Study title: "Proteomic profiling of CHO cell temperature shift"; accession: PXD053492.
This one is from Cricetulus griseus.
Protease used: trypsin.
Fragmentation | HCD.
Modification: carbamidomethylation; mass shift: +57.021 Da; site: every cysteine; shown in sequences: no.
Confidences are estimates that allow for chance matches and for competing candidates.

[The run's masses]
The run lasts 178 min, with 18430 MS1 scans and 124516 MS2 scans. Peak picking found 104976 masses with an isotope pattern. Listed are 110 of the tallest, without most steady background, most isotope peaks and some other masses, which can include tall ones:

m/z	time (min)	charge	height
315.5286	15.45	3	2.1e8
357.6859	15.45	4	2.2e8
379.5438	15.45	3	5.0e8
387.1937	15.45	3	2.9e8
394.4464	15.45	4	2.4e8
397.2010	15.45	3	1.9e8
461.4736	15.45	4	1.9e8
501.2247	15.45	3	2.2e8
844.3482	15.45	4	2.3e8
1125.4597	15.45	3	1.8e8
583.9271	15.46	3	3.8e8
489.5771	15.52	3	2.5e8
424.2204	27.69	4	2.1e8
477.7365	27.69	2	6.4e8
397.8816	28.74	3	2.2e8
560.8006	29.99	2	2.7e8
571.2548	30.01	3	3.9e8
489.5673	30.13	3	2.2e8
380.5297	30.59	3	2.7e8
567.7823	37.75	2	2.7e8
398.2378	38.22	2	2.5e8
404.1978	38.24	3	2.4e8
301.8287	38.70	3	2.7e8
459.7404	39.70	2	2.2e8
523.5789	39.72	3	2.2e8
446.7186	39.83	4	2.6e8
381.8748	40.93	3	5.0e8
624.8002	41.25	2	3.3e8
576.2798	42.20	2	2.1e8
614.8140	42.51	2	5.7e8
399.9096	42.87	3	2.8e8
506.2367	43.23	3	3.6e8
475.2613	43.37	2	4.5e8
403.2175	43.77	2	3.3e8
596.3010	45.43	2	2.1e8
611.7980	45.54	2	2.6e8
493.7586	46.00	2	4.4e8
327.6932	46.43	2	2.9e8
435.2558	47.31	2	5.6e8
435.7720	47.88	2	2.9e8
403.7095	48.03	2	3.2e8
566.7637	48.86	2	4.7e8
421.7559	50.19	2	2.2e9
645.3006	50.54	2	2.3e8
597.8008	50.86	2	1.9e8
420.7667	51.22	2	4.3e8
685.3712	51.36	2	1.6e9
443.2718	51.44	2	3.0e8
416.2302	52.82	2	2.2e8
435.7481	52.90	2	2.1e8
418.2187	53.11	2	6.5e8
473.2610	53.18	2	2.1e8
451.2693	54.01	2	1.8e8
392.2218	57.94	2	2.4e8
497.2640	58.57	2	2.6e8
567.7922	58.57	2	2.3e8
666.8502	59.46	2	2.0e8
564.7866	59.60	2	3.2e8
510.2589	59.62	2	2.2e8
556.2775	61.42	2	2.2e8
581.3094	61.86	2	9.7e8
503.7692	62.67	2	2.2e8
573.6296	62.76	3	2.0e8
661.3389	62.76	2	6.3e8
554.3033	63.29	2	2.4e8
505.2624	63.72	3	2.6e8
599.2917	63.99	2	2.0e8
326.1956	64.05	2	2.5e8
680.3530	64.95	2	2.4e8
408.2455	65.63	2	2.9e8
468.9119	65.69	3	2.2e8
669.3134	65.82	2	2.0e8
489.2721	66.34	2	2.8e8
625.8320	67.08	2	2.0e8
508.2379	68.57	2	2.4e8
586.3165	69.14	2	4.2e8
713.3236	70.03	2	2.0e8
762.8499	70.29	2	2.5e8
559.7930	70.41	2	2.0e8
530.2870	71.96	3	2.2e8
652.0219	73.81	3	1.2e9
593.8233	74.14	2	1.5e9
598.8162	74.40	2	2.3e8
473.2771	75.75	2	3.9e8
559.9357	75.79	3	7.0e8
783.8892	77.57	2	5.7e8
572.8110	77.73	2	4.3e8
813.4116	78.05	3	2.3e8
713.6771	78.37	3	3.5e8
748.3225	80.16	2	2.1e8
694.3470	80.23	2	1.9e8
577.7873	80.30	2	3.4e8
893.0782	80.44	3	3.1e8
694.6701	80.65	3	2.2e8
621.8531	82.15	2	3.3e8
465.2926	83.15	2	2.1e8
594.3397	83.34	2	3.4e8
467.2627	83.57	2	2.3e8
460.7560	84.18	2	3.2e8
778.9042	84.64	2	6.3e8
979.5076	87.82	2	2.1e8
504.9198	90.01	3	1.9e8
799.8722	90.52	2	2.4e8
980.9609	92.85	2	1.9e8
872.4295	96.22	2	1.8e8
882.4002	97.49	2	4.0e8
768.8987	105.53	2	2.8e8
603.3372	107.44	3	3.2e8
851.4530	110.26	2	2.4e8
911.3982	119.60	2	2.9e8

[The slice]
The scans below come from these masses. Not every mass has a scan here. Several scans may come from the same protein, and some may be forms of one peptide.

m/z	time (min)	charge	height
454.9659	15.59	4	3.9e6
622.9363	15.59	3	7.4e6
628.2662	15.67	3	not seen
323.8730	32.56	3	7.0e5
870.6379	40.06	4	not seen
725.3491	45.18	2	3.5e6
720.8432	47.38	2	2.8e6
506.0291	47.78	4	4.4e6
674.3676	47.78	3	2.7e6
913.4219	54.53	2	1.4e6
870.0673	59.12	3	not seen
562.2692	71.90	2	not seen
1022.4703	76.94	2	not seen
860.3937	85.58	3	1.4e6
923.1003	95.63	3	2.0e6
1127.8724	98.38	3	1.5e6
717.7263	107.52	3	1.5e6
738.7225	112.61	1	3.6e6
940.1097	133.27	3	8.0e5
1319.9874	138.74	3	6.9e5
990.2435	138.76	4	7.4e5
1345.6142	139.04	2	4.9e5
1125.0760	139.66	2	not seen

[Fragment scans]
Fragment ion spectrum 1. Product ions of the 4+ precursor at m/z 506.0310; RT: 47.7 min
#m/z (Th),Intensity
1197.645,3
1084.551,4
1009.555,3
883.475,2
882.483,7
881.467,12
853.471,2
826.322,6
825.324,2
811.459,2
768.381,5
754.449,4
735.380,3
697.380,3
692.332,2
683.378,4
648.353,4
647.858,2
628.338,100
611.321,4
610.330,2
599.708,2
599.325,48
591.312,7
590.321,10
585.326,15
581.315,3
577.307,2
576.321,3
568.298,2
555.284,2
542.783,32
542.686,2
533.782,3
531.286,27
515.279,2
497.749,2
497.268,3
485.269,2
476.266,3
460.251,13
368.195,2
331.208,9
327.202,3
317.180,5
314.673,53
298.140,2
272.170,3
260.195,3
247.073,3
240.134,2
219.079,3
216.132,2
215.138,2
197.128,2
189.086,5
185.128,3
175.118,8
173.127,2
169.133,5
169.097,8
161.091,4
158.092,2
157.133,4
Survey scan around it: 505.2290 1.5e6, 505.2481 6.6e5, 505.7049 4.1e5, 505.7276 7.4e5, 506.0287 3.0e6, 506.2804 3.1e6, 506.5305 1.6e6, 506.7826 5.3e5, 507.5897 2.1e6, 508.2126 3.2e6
What each peak is:
- y1-NH3, 158.092
- a2, 161.091
- int PA, 169.097
- int PV-CO, 169.133
- y1, 175.118
- b2, 189.086
- int PV, 197.128
- int SK, 216.132
- int PAA, 240.134
- int PAE, 298.140
- y6 2+, 314.673
- b3, 317.180
- int KPT, 327.202
- y3, 331.208
- y4, 460.251
- b10-H2O 2+, 476.266
- b10 2+, 485.269
- b5-H2O, 497.268
- b5, 515.279
- y5, 531.286
- b11-H2O 2+, 533.782
- b11 2+, 542.783
- b12-H2O 2+, 590.321
- b12 2+, 599.325
- y6-H2O, 610.330
- y6, 628.338
- b13 2+, 647.858
- b14 2+, 697.380
- b8, 811.459
- b11, 1084.551
- b12, 1197.645
Best hit: TSKPTKPAASDLPVPAEGVR (high, 99%)

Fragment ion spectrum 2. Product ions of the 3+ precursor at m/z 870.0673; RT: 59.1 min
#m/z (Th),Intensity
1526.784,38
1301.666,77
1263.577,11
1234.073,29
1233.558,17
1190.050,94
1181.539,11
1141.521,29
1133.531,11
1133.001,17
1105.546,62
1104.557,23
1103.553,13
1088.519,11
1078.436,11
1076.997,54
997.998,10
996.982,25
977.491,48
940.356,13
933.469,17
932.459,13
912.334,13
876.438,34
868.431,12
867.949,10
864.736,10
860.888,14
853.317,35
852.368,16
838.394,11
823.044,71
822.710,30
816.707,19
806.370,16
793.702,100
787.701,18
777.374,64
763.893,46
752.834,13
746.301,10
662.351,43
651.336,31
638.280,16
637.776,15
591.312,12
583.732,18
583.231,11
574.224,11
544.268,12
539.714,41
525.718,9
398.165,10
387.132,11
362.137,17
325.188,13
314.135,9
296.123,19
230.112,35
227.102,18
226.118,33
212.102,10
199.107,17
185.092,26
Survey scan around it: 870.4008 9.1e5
What each peak is:
- int SP, 185.092
- int PE-CO, 199.107
- b3-H2O, 212.102
- int PQ, 226.118
- int PE, 227.102
- b3, 230.112
- int SPE-H2O, 296.123
- int SPE, 314.135
- int QPV, 325.188
- int PEC, 387.132
- y10-H2O 2+, 544.268
- y5, 591.312
- y12 2+, 651.336
- y6, 662.351
- y14 2+, 763.893
- y7, 777.374
- y21 3+, 793.702
- y22 3+, 822.710
- y22 3+ 13C, 823.044
- y16 2+, 867.949
- y8, 876.438
- y17 2+, 932.459
- y9, 977.491
- y18 2+, 996.982
- y19 2+, 1076.997
- y10-NH3, 1088.519
- y10, 1105.546
- y20-NH3 2+, 1133.001
- y20 2+, 1141.521
- y21-NH3 2+, 1181.539
- y21 2+, 1190.050
- y22 2+, 1233.558
- y12, 1301.666
- y14, 1526.784
Best hit: AASPECEEAHPQPVQTVDASISER (high, 99%)

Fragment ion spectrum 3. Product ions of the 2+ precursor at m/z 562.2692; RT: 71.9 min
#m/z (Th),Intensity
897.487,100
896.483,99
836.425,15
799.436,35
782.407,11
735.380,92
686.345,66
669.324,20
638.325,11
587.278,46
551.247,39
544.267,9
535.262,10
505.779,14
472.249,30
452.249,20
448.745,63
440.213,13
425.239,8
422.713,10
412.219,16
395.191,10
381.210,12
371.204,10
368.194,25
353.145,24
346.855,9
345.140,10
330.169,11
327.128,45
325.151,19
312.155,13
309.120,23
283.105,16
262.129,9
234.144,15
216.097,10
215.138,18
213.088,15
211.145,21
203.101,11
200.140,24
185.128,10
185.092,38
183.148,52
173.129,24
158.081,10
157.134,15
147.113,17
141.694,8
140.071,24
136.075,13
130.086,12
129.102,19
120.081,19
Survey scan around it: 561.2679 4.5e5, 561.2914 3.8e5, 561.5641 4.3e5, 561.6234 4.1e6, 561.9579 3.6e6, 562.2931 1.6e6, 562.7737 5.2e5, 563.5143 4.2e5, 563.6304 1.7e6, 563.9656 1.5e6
What each peak is:
- Imm-F, 120.081
- y1-H2O, 129.102
- y1-NH3, 130.086
- y1, 147.113
- y6 2+, 368.194
- y3, 381.210
- y4, 452.249
- y5, 638.325
- y6, 735.380
- y7, 836.425
Best hit: EGTTPWASFK (high, 99%)
Probably co-isolated: ETNLESLPLVDTHSK (3+, m/z 561.62): y2 234.144, b3 345.140, y3 371.204, y4 472.249, y5 587.278, y6 686.345, y8 896.483

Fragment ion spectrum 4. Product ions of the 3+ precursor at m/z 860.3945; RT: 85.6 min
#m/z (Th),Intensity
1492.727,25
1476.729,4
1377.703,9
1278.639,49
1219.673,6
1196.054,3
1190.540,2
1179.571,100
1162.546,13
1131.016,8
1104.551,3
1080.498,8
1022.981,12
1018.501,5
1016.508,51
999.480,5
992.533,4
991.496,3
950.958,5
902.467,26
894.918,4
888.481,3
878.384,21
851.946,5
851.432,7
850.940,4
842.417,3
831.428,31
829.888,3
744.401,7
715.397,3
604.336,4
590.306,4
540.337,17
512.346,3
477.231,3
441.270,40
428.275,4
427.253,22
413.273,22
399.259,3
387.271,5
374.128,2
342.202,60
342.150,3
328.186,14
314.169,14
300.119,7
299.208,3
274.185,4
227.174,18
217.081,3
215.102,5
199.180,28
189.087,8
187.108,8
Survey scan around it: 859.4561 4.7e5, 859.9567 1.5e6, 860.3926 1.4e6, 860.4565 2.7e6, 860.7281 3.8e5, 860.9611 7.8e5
What each peak is:
- b2, 189.087
- b3-H2O, 300.119
- y15 2+, 829.888
- y8, 878.384
- y17 2+, 950.958
- y19 2+, 1022.981
- y20 2+, 1080.498
- y10, 1104.551
- y21 2+, 1131.016
Best hit: TSETDGSLECVGTHLIPAEMSSEK at M+1 (fairly high, 90%)

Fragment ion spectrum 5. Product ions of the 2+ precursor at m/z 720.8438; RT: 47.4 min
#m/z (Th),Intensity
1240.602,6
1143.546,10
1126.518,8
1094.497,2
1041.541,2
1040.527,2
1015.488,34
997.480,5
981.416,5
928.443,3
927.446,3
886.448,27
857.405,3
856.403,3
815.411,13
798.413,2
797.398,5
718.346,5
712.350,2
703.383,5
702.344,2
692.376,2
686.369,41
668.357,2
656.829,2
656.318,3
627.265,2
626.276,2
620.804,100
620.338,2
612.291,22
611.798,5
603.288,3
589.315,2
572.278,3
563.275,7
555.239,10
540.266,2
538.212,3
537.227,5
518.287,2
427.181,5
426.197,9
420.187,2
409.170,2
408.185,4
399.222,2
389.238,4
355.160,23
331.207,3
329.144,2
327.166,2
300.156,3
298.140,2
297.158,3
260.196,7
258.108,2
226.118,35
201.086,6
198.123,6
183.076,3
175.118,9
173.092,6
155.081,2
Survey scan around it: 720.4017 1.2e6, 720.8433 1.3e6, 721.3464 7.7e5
What each peak is:
- a2, 173.092
- b2-H2O, 183.076
- int PQ-CO, 198.123
- b2, 201.086
- int PQ, 226.118
- int QE, 258.108
- y2, 260.196
- b3, 298.140
- int QEA, 329.144
- int PQE, 355.160
- y3, 389.238
- b4-H2O, 408.185
- b4-NH3, 409.170
- b4, 426.197
- int EAEP, 427.181
- b5-H2O, 537.227
- b5-NH3, 538.212
- int PAEEL, 540.266
- b5, 555.239
- y10-H2O 2+, 563.275
- y10 2+, 572.278
- y5, 589.315
- y11-H2O 2+, 611.798
- y11-NH3 2+, 612.291
- y11 2+, 620.804
- b6, 626.276
- y12 2+, 656.318
- y6-H2O, 668.357
- y6, 686.369
- y7-H2O, 797.398
- y7, 815.411
- y8, 886.448
- y9-H2O, 997.480
- y9, 1015.488
- y10-NH3, 1126.518
- y10, 1143.546
- y11, 1240.602
Best hit: EAPQEAEPAEELK (high, 99%)

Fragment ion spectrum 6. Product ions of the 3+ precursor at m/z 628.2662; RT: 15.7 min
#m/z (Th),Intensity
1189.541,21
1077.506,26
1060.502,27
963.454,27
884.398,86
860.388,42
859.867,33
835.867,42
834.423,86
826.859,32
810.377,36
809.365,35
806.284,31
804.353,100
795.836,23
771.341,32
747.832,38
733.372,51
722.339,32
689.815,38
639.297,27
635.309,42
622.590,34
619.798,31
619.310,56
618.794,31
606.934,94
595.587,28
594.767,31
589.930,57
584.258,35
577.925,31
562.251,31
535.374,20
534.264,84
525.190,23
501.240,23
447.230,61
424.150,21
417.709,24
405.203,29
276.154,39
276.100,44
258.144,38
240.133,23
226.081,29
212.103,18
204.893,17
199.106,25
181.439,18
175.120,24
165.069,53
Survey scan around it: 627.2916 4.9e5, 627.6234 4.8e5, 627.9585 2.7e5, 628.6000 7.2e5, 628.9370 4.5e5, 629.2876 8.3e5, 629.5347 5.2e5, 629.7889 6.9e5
What each peak is:
- b2-CH4SO, 212.103
- y2-H2O, 258.144
- b2, 276.100
- y2, 276.154
- y3, 405.203
- y7 2+, 417.709
- y10-H2O 2+, 594.767
- precursor-CH4SO 3+, 606.934
- precursor-NH3 3+, 622.590
- y11 2+, 639.297
- y12 2+, 689.815
- y6, 733.372
- y14-NH3 2+, 795.836
- y14 2+, 804.353
- b7, 806.284
- y7, 834.423
- y15-NH3 2+, 859.867
- y8, 963.454
- y9, 1077.506
- y10-NH3, 1189.541
Best hit: M[Oxidation]QNDTAENETAEKEEK (high, 99%)
Probably co-isolated: IPEGDKDTGGTSSTSGSGAR (3+, m/z 627.29): y1 175.120, y5 447.230, y6 534.264, y7 635.309, y8 722.339

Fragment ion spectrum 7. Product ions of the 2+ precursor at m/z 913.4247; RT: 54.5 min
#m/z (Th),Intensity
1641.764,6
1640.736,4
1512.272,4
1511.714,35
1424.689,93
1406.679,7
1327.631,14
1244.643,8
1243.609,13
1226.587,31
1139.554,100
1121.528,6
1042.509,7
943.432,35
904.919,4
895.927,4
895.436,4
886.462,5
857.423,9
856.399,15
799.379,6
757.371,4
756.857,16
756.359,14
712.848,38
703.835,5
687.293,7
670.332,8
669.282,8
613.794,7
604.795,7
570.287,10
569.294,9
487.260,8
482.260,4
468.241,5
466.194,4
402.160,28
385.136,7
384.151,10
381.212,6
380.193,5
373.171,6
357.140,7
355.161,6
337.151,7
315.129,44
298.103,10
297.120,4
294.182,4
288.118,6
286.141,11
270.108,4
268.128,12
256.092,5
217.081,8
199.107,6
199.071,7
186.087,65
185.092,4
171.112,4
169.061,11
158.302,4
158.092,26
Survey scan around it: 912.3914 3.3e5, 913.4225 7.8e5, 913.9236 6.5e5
What each peak is:
- a2, 158.092
- b2-NH3, 169.061
- int PT-CO, 171.112
- int SP, 185.092
- b2, 186.087
- int ES-H2O, 199.071
- int PT, 199.107
- int ES, 217.081
- int SPT-H2O, 268.128
- int AES-H2O, 270.108
- int SPT, 286.141
- int AES, 288.118
- y2, 294.182
- b3-H2O, 297.120
- b3-NH3, 298.103
- b3, 315.129
- int SPTS, 373.171
- y3, 381.212
- b4-H2O, 384.151
- b4-NH3, 385.136
- b4, 402.160
- y4, 468.241
- int PTSPV, 482.260
- y5, 569.294
- y11 2+, 570.287
- y12-H2O 2+, 604.795
- y12 2+, 613.794
- b7-H2O, 669.282
- y6, 670.332
- b7, 687.293
- y14-H2O 2+, 703.835
- y14 2+, 712.848
- y15 2+, 756.359
- y15 2+ 13C, 756.857
- y7, 799.379
- y8, 856.399
- precursor-NH3 2+, 904.919
- y9, 943.432
- y10, 1042.509
- y11-H2O, 1121.528
- y11, 1139.554
- y12, 1226.587
- y13, 1327.631
- y14-H2O, 1406.679
- y14, 1424.689
- y15, 1511.714
- y16, 1640.736
Best hit: NAESPTSPVSGETTSSFK (high, 99%)

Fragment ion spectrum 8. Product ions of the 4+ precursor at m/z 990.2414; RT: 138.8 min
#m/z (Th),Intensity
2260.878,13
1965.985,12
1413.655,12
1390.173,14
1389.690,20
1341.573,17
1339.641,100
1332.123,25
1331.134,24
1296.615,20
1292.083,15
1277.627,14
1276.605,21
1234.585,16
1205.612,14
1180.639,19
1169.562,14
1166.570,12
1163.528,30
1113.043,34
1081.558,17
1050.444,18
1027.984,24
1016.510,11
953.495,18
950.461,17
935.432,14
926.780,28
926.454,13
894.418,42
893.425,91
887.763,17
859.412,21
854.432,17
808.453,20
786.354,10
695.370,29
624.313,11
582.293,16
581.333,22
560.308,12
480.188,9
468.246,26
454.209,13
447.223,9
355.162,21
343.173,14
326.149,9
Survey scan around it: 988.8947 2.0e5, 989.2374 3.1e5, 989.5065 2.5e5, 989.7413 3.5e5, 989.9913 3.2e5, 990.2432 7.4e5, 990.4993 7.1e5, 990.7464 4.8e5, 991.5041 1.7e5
What each peak is:
- int PNN, 326.149
- int PQE, 355.162
- y4, 447.223
- int PNNQ, 454.209
- int PQEL, 468.246
- y5, 560.308
- int PQELL, 581.333
- b5, 582.293
- int PNNQGI, 624.313
- b6, 695.370
- b7, 808.453
- y24 3+, 893.425
- y25 3+, 926.454
- y8, 935.432
- y18 2+, 1027.984
- y9, 1050.444
- b9, 1081.558
- y20 2+, 1113.043
- y10, 1163.528
- b10, 1180.639
- y11, 1276.605
- y24-NH3 2+, 1331.134
- y24 2+, 1339.641
- y12, 1413.655
Best hit: LNPQELLSWVVPNNQGIAQEEALHLIDEMDLNADK at M+1 (medium, 75%); or LNPQELLSWVVPNN[Deamidated]QGIAQEEALHLIDEMDLNADK (very low, 10%); or anything else (very low, 15%)
A deamidated peptide is hard to tell from a heavier isotope of the unmodified one.

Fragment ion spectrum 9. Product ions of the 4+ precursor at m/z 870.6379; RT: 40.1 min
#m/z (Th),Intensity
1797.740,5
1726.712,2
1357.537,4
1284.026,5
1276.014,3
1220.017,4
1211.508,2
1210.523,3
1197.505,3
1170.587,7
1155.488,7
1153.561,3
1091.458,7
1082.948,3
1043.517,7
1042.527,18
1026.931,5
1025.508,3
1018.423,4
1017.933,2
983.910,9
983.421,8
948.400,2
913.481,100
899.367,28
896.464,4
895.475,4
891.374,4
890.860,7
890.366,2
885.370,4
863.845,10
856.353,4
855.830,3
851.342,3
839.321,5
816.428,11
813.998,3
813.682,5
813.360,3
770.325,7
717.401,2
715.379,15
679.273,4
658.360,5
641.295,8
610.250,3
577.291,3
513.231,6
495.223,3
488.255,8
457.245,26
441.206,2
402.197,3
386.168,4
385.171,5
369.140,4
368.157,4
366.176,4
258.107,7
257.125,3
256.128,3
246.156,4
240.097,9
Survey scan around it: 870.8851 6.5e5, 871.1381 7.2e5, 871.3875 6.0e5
What each peak is:
- int EQ-H2O, 240.097
- y2, 246.156
- int PAS, 256.128
- int QQ, 257.125
- int EQ, 258.107
- b3, 366.176
- int EQQ-H2O, 368.157
- int PASE, 385.171
- int EQQ, 386.168
- int PSGQA, 441.206
- y9 2+, 457.245
- y4, 488.255
- b4, 495.223
- int PASEQ, 513.231
- y11-NH3 2+, 577.291
- b5, 610.250
- y6, 658.360
- b11 2+, 679.273
- y7, 715.379
- y8, 816.428
- b7, 839.321
- b23 3+, 856.353
- b15 2+, 863.845
- b16-H2O 2+, 890.366
- b16-NH3 2+, 890.860
- y9-H2O, 895.475
- y9-NH3, 896.464
- b16 2+, 899.367
- y9, 913.481
- b18 2+, 983.421
- b19-H2O 2+, 1017.933
- b19-NH3 2+, 1018.423
- y10-NH3, 1025.508
- b19 2+, 1026.931
- y10, 1042.527
- b20-NH3 2+, 1082.948
- b20 2+, 1091.458
- y11-NH3, 1153.561
- b21 2+, 1155.488
- y11, 1170.587
- b10, 1197.505
- b22-H2O 2+, 1210.523
- b23 2+, 1284.026
- b11, 1357.537
- b15, 1726.712
- b16, 1797.740
Best hit: VHEEDNDKTECPSGQAPASEQQEPTGGINQAR (high, 99%)

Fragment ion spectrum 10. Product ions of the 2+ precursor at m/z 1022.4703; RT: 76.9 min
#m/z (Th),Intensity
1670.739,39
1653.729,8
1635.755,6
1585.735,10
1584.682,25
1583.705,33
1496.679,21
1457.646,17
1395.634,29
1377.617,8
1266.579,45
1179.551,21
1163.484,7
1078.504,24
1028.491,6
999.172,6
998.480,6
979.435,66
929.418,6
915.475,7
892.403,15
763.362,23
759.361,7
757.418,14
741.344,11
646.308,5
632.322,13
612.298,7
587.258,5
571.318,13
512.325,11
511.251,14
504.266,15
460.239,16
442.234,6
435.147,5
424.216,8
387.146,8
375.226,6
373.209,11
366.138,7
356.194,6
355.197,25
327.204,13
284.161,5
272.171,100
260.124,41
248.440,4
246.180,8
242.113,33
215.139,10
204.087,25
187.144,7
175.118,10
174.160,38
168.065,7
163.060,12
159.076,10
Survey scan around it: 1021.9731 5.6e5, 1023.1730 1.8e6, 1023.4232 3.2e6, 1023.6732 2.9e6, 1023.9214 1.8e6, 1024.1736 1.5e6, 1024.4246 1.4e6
What each peak is:
- b2, 159.076
- int TL-CO, 187.144
- int TL, 215.139
- b3-H2O, 242.113
- y2, 246.180
- b3, 260.124
- b4-H2O, 355.197
- b4, 373.209
- y3, 375.226
- b5-H2O, 442.234
- b5, 460.239
- y4, 504.266
- y5, 632.322
- b8-H2O, 759.361
- y6, 763.362
- y7, 892.403
- y8, 979.435
- y9, 1078.504
- y10, 1179.551
- y11, 1266.579
- y12-H2O, 1377.617
- y12, 1395.634
- y13, 1496.679
- y14, 1583.705
- y15-NH3, 1653.729
- y15, 1670.739
Best hit: SATLSSTESTVSEMQEEVK at M+1 (high, 99%)

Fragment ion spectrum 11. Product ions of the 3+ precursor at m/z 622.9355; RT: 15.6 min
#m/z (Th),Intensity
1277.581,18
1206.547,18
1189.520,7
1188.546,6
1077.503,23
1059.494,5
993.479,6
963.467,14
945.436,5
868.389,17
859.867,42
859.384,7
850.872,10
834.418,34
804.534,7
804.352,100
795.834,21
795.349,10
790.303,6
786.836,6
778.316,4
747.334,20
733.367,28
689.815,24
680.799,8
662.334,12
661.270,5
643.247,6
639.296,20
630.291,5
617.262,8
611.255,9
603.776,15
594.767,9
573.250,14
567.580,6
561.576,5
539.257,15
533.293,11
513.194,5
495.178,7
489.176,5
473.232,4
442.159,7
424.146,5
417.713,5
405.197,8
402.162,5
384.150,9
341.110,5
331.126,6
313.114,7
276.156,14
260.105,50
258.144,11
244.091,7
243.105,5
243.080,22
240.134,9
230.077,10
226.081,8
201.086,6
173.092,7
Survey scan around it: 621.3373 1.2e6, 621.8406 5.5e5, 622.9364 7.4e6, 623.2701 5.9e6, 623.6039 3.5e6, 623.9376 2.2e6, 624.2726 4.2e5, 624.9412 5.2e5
Against scan 6, this peptide measures about 15.99 Da lighter. Recurring here: scan 6's y6, y7, y7 2+, y8, y9, y11 2+, y12 2+ and y14 2+. Shifted by that mass: scan 6's b2 to 260.105, b7 to 790.303.
What each peak is:
- int TA, 173.092
- int AE, 201.086
- int EN-H2O, 226.081
- int ND, 230.077
- b2-NH3, 243.080
- int EN, 244.091
- y2-H2O, 258.144
- b2, 260.105
- y2, 276.156
- int NDT-H2O, 313.114
- int NDT, 331.126
- int NDTA, 402.162
- y3, 405.197
- y7 2+, 417.713
- y8-H2O 2+, 473.232
- b4, 489.176
- y4, 533.293
- y9 2+, 539.257
- y10-H2O 2+, 594.767
- y10 2+, 603.776
- precursor-NH3 3+, 617.262
- y11-H2O 2+, 630.291
- y11 2+, 639.296
- b6-H2O, 643.247
- y5, 662.334
- y12 2+, 689.815
- y6, 733.367
- y13 2+, 747.334
- b7, 790.303
- y14-H2O 2+, 795.349
- y14-NH3 2+, 795.834
- y14 2+, 804.352
- y7, 834.418
- y15-H2O 2+, 859.384
- y15-NH3 2+, 859.867
- y15 2+, 868.389
- y8, 963.467
- y9-H2O, 1059.494
- y9, 1077.503
- y10-H2O, 1188.546
- y10-NH3, 1189.520
- y10, 1206.547
- y11, 1277.581
Best hit: MQNDTAENETAEKEEK (high, 99%)

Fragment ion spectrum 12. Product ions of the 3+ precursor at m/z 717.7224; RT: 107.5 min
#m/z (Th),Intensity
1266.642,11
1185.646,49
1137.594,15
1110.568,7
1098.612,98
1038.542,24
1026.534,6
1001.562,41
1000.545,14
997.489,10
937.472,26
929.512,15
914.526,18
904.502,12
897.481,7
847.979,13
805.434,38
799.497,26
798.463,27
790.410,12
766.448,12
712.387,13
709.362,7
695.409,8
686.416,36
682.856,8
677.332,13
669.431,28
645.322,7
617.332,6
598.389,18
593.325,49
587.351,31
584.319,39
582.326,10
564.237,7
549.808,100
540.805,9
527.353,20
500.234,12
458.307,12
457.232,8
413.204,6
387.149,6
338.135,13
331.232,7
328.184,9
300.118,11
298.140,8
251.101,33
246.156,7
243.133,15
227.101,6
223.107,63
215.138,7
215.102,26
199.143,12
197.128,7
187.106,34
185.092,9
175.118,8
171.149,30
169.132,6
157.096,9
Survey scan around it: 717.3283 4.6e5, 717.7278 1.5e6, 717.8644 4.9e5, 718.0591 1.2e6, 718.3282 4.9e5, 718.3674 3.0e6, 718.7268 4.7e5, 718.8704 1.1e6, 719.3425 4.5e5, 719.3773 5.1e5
What each peak is:
- a2, 187.106
- b2, 215.102
- b3, 328.184
- y3, 331.232
- b4, 457.232
- y5, 527.353
- y6, 598.389
- y7, 669.431
- y8, 798.463
- y16 2+, 847.979
- y9, 929.512
- y10, 1000.545
- b9, 1038.542
Best hit: DVLEPVKQELAMEAAPVLAK (high, 99%)
Probably co-isolated: SYSPSDLVELVAR (2+, m/z 718.37): y1 175.118, y2 246.156, b2 251.101, b3 338.135, y4 458.307, y5 587.351, y6 686.416, y7 799.497, y8 914.526, y9 1001.562, y10 1098.612, y11 1185.646

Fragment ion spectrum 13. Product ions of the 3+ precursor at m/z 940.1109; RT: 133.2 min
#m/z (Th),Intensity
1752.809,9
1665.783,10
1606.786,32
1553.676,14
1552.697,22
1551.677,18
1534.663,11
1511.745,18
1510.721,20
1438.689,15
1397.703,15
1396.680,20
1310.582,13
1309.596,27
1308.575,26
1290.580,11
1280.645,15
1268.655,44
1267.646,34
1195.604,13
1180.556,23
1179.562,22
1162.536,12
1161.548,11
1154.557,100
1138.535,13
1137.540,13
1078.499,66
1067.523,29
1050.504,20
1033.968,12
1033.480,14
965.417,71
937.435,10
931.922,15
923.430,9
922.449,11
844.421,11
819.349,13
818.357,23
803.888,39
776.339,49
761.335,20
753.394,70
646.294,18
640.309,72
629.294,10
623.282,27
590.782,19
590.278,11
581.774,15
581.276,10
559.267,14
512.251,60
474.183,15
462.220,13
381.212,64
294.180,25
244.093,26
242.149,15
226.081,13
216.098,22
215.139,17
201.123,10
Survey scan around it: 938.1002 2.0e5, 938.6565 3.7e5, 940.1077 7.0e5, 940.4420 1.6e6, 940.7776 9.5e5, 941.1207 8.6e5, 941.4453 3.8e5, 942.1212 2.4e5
What each peak is:
- int LS, 201.123
- int LT, 215.139
- int SQ, 216.098
- int EN-H2O, 226.081
- int IQ, 242.149
- int EN, 244.093
- y2, 294.180
- y3, 381.212
- int TENE, 474.183
- y4, 512.251
- b5, 559.267
- b11-H2O 2+, 581.276
- b11-NH3 2+, 581.774
- b11 2+, 590.278
- y5-NH3, 623.282
- y5, 640.309
- b6, 646.294
- y6, 753.394
- b7, 761.335
- b14 2+, 776.339
- b8, 818.357
- y7-NH3, 922.449
- b17-NH3 2+, 931.922
- b9, 965.417
- b18 2+, 1033.480
- y8-NH3, 1050.504
- y8, 1067.523
- b10, 1078.499
- y9-NH3, 1137.540
- y9-NH3 13C, 1138.535
- y9, 1154.557
- b11-H2O, 1161.548
- b11-NH3, 1162.536
- b11, 1179.562
- b11 13C, 1180.556
- y10, 1267.646
- y10 13C, 1268.655
- b12-H2O, 1290.580
- b12, 1308.575
- y11, 1396.680
- y12, 1510.721
- b14-NH3, 1534.663
- b14, 1551.677
Best hit: KIDSDSDGFLTENELSQWIQMSFK (high, 99%)

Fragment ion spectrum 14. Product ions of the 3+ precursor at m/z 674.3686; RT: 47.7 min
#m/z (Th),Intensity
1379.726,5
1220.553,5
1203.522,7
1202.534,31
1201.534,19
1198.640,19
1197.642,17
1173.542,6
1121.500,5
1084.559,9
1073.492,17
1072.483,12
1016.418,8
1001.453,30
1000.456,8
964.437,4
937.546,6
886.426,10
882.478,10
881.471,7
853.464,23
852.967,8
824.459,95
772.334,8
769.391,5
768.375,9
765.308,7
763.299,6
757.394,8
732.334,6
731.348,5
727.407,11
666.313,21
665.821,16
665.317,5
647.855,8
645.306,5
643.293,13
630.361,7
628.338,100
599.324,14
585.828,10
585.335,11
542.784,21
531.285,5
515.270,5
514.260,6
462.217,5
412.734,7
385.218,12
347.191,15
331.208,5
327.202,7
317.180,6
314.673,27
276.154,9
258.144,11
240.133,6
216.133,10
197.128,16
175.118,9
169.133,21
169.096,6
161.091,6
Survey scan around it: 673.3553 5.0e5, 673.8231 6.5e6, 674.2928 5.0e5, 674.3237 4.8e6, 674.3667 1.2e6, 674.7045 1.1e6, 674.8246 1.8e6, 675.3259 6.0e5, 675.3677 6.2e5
Same neutral mass as scan 1, at another charge and at about the same time. Shared peaks include scan 1's b12, b12 2+, b13 2+, y1, y3, y5, y6 and y6 2+.
What each peak is:
- a2, 161.091
- int PA, 169.096
- int PV-CO, 169.133
- y1, 175.118
- int PV, 197.128
- int SK, 216.133
- int PAA, 240.133
- b5 2+, 258.144
- y6 2+, 314.673
- b3, 317.180
- int KPT, 327.202
- y3, 331.208
- y8 2+, 412.734
- y5-NH3, 514.260
- y5, 531.285
- b11 2+, 542.784
- b12 2+, 599.324
- y6, 628.338
- b13 2+, 647.855
- y7, 727.407
- y8, 824.459
- y17 2+, 852.967
- y9, 937.546
- b11, 1084.559
- b12, 1197.642
- b12 13C, 1198.640
Best hit: TSKPTKPAASDLPVPAEGVR (fairly high, 90%)
Probably co-isolated: RLDEELEDAEK (2+, m/z 673.82): y2 276.154, y3 347.191, b3 385.218, y4 462.217, b8 1000.456

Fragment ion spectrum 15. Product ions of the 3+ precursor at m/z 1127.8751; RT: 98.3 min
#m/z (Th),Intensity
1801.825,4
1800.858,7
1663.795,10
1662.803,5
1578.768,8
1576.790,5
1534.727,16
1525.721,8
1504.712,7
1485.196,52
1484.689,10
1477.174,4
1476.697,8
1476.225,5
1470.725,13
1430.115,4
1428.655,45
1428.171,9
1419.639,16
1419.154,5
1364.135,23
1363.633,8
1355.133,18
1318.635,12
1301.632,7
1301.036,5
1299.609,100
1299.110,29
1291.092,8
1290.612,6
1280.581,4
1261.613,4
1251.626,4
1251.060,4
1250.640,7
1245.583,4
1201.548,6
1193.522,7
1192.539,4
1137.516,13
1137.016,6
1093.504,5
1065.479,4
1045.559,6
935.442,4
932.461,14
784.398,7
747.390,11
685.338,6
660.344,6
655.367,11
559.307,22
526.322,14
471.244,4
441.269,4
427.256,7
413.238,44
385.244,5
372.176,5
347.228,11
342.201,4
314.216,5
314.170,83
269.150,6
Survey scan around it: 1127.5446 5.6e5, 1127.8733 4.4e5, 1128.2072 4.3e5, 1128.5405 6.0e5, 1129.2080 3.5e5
What each peak is:
- b3, 314.170
- int VLE, 342.201
- y3, 347.228
- int LEE, 372.176
- a4, 385.244
- b4, 413.238
- int VVLE, 441.269
- int VLEE, 471.244
- b5, 526.322
- y5, 559.307
- b6, 655.367
- y6, 660.344
- y7, 747.390
- b7, 784.398
- y9, 932.461
- y10, 1045.559
- y22 2+, 1137.016
- y22 2+ 13C, 1137.516
- y23-NH3 2+, 1192.539
- y12, 1261.613
- y25-NH3 2+, 1290.612
- y25 2+, 1299.110
- y25 2+ 13C, 1299.609
- y13-NH3, 1301.632
- y13, 1318.635
- y26-NH3 2+, 1355.133
- y26 2+, 1363.633
- y26 2+ 13C, 1364.135
- y27-H2O 2+, 1419.154
- y27-NH3 2+, 1419.639
- y27 2+, 1428.171
- y28 2+, 1484.689
- y28 2+ 13C, 1485.196
- y14, 1504.712
- y29-NH3 2+, 1525.721
- y16, 1662.803
- y16 13C, 1663.795
Best hit: DVVVLEEPVQGSEAEHSAWGSEIGQSTPDSLK at M+1 (low, 60%); or DVVVLEEPVQ[Deamidated]GSEAEHSAWGSEIGQSTPDSLK (very low, 15%); or anything else (very low, 25%)
A deamidated peptide is hard to tell from a heavier isotope of the unmodified one.

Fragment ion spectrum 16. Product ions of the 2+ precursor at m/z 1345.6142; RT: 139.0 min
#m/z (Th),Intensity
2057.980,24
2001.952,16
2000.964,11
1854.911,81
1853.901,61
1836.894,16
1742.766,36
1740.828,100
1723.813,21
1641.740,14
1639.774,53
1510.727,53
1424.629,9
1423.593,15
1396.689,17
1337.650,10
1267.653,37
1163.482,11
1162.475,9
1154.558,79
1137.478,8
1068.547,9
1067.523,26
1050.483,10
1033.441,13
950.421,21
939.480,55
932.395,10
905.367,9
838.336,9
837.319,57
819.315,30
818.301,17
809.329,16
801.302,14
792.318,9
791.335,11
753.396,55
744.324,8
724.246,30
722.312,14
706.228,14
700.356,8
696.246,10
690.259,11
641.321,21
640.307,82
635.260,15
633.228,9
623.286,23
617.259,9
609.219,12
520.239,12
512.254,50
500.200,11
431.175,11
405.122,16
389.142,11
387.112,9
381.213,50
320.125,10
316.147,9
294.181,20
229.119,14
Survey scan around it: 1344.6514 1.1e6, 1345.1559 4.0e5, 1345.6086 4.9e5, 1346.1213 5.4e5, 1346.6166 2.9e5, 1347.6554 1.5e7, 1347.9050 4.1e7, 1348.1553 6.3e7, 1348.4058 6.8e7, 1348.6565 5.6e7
Compared with scan 13, the neutral mass is about 128.10 Da lighter. Recurring here: that scan's y4, y5, y6, y8, y9, y10, y11 and y12. Moved by the same mass: scan 13's b5 to 431.175 (b4 here), b7 to 633.228 (b6 here), b8 to 690.259 (b7 here), b9 to 837.319 (b8 here), b10 to 950.421 (b9 here).
What each peak is:
- b2, 229.119
- y2, 294.181
- b3, 316.147
- int DGF, 320.125
- y3, 381.213
- int DSDS, 405.122
- b4, 431.175
- b5-H2O, 500.200
- y4, 512.254
- y5-NH3, 623.286
- b6, 633.228
- y5, 640.307
- b7, 690.259
- y6, 753.396
- a8, 809.329
- b8-H2O, 819.315
- b8, 837.319
- b9-H2O, 932.395
- y7, 939.480
- b9, 950.421
- b10-H2O, 1033.441
- y8, 1067.523
- y9, 1154.558
- b11-H2O, 1162.475
- b11-H2O 13C, 1163.482
- y10, 1267.653
- y11, 1396.689
- b13, 1423.593
- y12, 1510.727
- y13, 1639.774
- y14-NH3, 1723.813
- y14, 1740.828
- y15-NH3, 1836.894
- y15, 1853.901
- y15 13C, 1854.911
- y16, 2000.964
- y16 13C, 2001.952
- y17, 2057.980
Best hit: IDSDSDGFLTENELSQWIQMSFK (high, 99%)

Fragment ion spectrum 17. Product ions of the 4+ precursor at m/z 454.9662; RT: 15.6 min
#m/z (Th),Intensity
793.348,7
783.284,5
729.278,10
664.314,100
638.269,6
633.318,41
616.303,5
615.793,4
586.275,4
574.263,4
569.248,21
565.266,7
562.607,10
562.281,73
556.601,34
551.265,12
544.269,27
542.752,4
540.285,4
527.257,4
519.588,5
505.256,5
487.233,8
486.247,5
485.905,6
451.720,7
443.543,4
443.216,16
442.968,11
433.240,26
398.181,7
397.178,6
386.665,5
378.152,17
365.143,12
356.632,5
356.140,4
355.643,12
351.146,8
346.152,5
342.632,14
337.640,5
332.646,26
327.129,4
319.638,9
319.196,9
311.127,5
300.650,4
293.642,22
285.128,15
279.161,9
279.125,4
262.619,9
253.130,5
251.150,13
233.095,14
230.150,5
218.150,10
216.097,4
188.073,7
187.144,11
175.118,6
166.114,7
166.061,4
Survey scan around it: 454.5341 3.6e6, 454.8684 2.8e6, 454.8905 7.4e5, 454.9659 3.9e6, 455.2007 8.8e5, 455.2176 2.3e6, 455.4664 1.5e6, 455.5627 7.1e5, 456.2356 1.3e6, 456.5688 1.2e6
What each peak is:
- y2 2+, 166.114
- y1, 175.118
- a2, 233.095
- y4 2+, 279.161
- y11 3+, 443.216
- y7 2+, 451.720
- y12 3+, 485.905
- y8 2+, 487.233
- y13 3+, 519.588
- y4-NH3, 540.285
- y9-NH3 2+, 542.752
- y9 2+, 551.265
- y14 3+, 562.607
- y10 2+, 615.793
- y11 2+, 664.314
Best hit: METKPEQASEEPERR (high, 99%)
Probably co-isolated: IHM[Oxidation]GNCAENTAK (3+, m/z 454.53): y2 218.150, b2 251.150, y3 319.196, y4 433.240, y5 562.281, b5 569.248, y6 633.318, b6 729.278, y7 793.348

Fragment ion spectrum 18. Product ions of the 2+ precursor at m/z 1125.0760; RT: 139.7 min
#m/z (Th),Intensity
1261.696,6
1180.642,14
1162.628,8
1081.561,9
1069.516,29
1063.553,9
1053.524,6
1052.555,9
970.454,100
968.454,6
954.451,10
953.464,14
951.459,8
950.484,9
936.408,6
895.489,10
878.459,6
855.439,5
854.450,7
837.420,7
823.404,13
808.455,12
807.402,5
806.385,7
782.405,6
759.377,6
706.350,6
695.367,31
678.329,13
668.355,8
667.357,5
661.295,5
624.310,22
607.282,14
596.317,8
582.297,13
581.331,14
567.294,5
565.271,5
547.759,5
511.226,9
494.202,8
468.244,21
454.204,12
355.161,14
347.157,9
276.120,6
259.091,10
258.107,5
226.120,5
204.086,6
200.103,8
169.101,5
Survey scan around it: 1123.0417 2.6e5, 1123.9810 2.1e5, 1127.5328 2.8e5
What each peak is:
- int AQ, 200.103
- int PQ, 226.120
- y2-H2O, 258.107
- y2-NH3, 259.091
- y2, 276.120
- y3, 347.157
- int PQE, 355.161
- int PNNQ, 454.204
- int PQEL, 468.244
- int PNNQG, 511.226
- b5-NH3, 565.271
- int PQELL, 581.331
- b5, 582.297
- int PNNQGI, 624.310
- b6, 695.367
- y7, 759.377
- b7, 808.455
- b8-NH3, 878.459
- b8, 895.489
- y9, 970.454
- b9-H2O, 1063.553
- y10, 1069.516
- b9, 1081.561
- b10-H2O, 1162.628
- b10, 1180.642
- b11-H2O, 1261.696
Best hit: LNPQELLSWVVPNNQGIAQE (high, 99%)

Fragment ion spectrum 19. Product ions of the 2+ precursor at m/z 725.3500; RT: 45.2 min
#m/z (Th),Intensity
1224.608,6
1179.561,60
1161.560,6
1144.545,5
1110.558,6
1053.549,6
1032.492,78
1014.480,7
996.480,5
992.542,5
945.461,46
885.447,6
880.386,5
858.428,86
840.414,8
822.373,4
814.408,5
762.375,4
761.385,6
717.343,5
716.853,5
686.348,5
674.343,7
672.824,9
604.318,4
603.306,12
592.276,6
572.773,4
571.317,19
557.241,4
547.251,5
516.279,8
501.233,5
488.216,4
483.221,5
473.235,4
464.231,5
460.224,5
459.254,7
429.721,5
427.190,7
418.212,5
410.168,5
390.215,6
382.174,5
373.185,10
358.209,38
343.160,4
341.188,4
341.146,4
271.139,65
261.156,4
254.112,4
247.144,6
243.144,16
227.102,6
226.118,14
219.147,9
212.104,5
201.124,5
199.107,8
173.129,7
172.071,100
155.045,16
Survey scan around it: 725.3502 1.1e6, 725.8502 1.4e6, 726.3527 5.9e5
What each peak is:
- b2-NH3, 155.045
- b2, 172.071
- int TP, 199.107
- int PN, 212.104
- int VF-CO, 219.147
- a3, 243.144
- int VF, 247.144
- b3-NH3, 254.112
- y2, 261.156
- b3, 271.139
- int SPSA, 343.160
- y3, 358.209
- a4, 390.215
- b4, 418.212
- y9 2+, 429.721
- y4, 459.254
- y10-H2O 2+, 464.231
- y10 2+, 473.235
- b5-NH3, 488.216
- y5, 516.279
- b6, 592.276
- y6, 603.306
- y7, 674.343
- y8, 761.385
- y9-H2O, 840.414
- y9, 858.428
- y10, 945.461
- y11-H2O, 1014.480
- y11, 1032.492
- y12-H2O, 1161.560
- y12, 1179.561
Best hit: GNVFSSPSASGTPNK (high, 99%)

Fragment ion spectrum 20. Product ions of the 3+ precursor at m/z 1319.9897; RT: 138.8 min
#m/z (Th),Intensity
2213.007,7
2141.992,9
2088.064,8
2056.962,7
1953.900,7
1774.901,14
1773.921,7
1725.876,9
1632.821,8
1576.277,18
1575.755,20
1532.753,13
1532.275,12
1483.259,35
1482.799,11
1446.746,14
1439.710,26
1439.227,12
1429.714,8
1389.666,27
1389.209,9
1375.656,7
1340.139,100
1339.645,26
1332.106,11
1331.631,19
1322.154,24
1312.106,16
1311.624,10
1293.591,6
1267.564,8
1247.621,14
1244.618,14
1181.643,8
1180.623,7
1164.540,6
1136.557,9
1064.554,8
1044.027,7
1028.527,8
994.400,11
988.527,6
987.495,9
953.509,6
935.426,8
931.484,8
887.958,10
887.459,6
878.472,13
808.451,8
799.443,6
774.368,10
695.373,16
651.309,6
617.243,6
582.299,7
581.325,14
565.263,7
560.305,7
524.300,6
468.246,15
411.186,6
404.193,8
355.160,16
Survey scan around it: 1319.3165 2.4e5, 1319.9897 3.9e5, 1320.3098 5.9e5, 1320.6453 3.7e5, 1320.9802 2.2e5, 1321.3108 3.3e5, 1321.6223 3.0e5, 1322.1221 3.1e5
What each peak is:
- int PQE, 355.160
- int PQEL, 468.246
- y5, 560.305
- b5-NH3, 565.263
- b5, 582.299
- b6, 695.373
- b7, 808.451
- b8-NH3, 878.472
- y8, 935.426
- b9-NH3, 1064.554
- b10, 1180.623
- y24-NH3 2+, 1331.631
- y24 2+, 1340.139
- b25-H2O 2+, 1389.209
- y25 2+, 1389.666
- y26 2+, 1439.227
- y28 2+, 1575.755
Best hit: LNPQELLSWVVPN[Deamidated]NQGIAQEEALHLIDEMDLNADK (very low, 20%); or LNPQELLSWVVPNN[Deamidated]QGIAQEEALHLIDEMDLNADK (very low, 20%); or LNPQELLSWVVPNNQGIAQ[Deamidated]EEALHLIDEMDLNADK (very low, 10%); or LNPQELLSWVVPNNQ[Deamidated]GIAQEEALHLIDEMDLNADK (very low, 5%); or anything else (low, 45%)
These differ only in where the modification sits.

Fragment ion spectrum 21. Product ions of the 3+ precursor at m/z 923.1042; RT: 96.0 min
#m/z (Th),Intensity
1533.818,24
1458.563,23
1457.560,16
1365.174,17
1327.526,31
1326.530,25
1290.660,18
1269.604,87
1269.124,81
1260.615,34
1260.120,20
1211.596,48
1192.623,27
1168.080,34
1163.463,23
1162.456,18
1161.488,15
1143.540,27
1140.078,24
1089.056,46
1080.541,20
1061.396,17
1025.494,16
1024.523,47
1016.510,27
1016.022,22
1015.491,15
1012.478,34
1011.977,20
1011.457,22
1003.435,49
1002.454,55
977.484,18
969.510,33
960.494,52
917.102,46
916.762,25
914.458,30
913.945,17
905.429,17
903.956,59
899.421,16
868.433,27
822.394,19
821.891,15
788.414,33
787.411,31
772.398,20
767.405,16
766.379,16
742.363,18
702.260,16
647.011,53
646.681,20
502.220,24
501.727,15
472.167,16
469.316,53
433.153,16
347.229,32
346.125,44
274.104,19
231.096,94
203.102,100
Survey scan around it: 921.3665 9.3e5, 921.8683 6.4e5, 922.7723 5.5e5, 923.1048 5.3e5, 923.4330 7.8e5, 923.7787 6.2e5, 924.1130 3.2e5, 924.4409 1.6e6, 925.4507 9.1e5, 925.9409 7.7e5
What each peak is:
- a2, 203.102
- b2, 231.096
- int ASD, 274.104
- b3, 346.125
- y3, 347.229
- b4, 433.153
- b5-H2O, 472.167
- b7-H2O, 702.260
- y13 2+, 767.405
- y15 2+, 868.433
- y16 2+, 903.956
- precursor-H2O 3+, 917.102
- y17 2+, 960.494
- y8, 977.484
- y18-NH3 2+, 1016.022
- y18 2+, 1024.523
- y19-NH3 2+, 1080.541
- y19 2+, 1089.056
- b21 2+, 1161.488
- y21 2+, 1168.080
- y10, 1192.623
- y22 2+, 1211.596
- y23-H2O 2+, 1260.120
- y23-NH3 2+, 1260.615
- y23 2+, 1269.124
- y13, 1533.818
Best hit: TEDSGTEQLASDVELSKEESWVSIK (high, 99%)

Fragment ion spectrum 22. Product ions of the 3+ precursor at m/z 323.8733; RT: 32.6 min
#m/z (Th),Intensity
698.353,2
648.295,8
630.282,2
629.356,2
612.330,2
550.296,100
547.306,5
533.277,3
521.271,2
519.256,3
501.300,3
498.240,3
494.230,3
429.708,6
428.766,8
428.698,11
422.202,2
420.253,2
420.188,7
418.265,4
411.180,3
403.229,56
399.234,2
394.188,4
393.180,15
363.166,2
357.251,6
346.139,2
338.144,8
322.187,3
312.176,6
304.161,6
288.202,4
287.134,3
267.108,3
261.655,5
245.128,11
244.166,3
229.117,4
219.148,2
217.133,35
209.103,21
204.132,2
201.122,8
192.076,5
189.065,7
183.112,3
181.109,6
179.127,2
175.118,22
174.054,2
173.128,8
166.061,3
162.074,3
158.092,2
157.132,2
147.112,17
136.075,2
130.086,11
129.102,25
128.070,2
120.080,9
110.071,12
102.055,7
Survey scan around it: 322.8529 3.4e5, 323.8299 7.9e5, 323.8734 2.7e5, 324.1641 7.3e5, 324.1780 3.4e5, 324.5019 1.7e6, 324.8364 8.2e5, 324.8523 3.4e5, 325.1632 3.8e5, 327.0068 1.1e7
What each peak is:
- y1-H2O, 129.102
- y1-NH3, 130.086
- y1, 147.112
- y3 2+, 179.127
- y3, 357.251
- y8-NH3 2+, 420.253
- y8 2+, 428.766
- y5, 501.300
- y6-NH3, 612.330
- y6, 629.356
Best hit: IKVQGSPLK (fairly high, 90%)

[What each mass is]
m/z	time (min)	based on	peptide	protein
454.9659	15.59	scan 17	METKPEQASEEPERR	Akap12
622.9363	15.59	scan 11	MQNDTAENETAEKEEK	Caldesmon 1 (A0A8C2M0J2)
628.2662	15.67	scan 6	M[Oxidation]QNDTAENETAEKEEK	Caldesmon 1 (A0A8C2M0J2)
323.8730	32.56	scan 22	IKVQGSPLK	Akap12
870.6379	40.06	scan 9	VHEEDNDKTECPSGQAPASEQQEPTGGINQAR	Akap12
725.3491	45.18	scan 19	GNVFSSPSASGTPNK	Caldesmon 1 (A0A8C2M0J2)
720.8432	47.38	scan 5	EAPQEAEPAEELK	Akap12
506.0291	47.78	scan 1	TSKPTKPAASDLPVPAEGVR	Caldesmon 1 (A0A8C2M0J2)
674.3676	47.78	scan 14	TSKPTKPAASDLPVPAEGVR	Caldesmon 1 (A0A8C2M0J2)
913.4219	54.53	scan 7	NAESPTSPVSGETTSSFK	Akap12
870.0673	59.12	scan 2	AASPECEEAHPQPVQTVDASISER	Akap12
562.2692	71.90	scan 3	EGTTPWASFK	Akap12
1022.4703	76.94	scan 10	SATLSSTESTVSEMQEEVK at M+1	Akap12
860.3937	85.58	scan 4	TSETDGSLECVGTHLIPAEMSSEK at M+1	Akap12
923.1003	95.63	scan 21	TEDSGTEQLASDVELSKEESWVSIK	Akap12
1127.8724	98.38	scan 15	DVVVLEEPVQGSEAEHSAWGSEIGQSTPDSLK at M+1 (uncertain)	Akap12, if the peptide is right
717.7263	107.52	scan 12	DVLEPVKQELAMEAAPVLAK	Akap12
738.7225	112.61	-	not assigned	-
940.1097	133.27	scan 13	KIDSDSDGFLTENELSQWIQMSFK	Rcn2
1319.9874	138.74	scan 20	LNPQELLSWVVPN[Deamidated]NQGIAQEEALHLIDEMDLNADK (only a guess)	Rcn2, if the peptide is right
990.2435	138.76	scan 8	LNPQELLSWVVPNNQGIAQEEALHLIDEMDLNADK at M+1 (uncertain)	Rcn2
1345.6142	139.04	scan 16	IDSDSDGFLTENELSQWIQMSFK	Rcn2
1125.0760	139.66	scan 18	LNPQELLSWVVPNNQGIAQE	Rcn2

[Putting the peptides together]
- Scans 1, 6, 11, 14 and 19: 3 peptides of Caldesmon 1 (A0A8C2M0J2). These scans cover residues 131-146, 428-447 and 456-470 of its 530 residues.
- Scans 2, 3, 4, 5, 7, 9, 10, 12, 17, 21 and 22: 11 peptides of A kinase anchor protein 12 (Akap12, A0A8C2MXL0). These scans cover residues 268-285, 323-354, 437-449, 493-501, 590-599, 625-643, 765-789, 1214-1233, 1314-1352 and 1401-1424 of its 1724 residues. Scan 15 may belong here too.
- Scans 8, 13, 16 and 18: 4 peptides of Reticulocalbin-2 (Rcn2, A0A8C2MB73). These scans cover residues 107-130 and 282-316 of its 352 residues. Scan 20 may belong here too.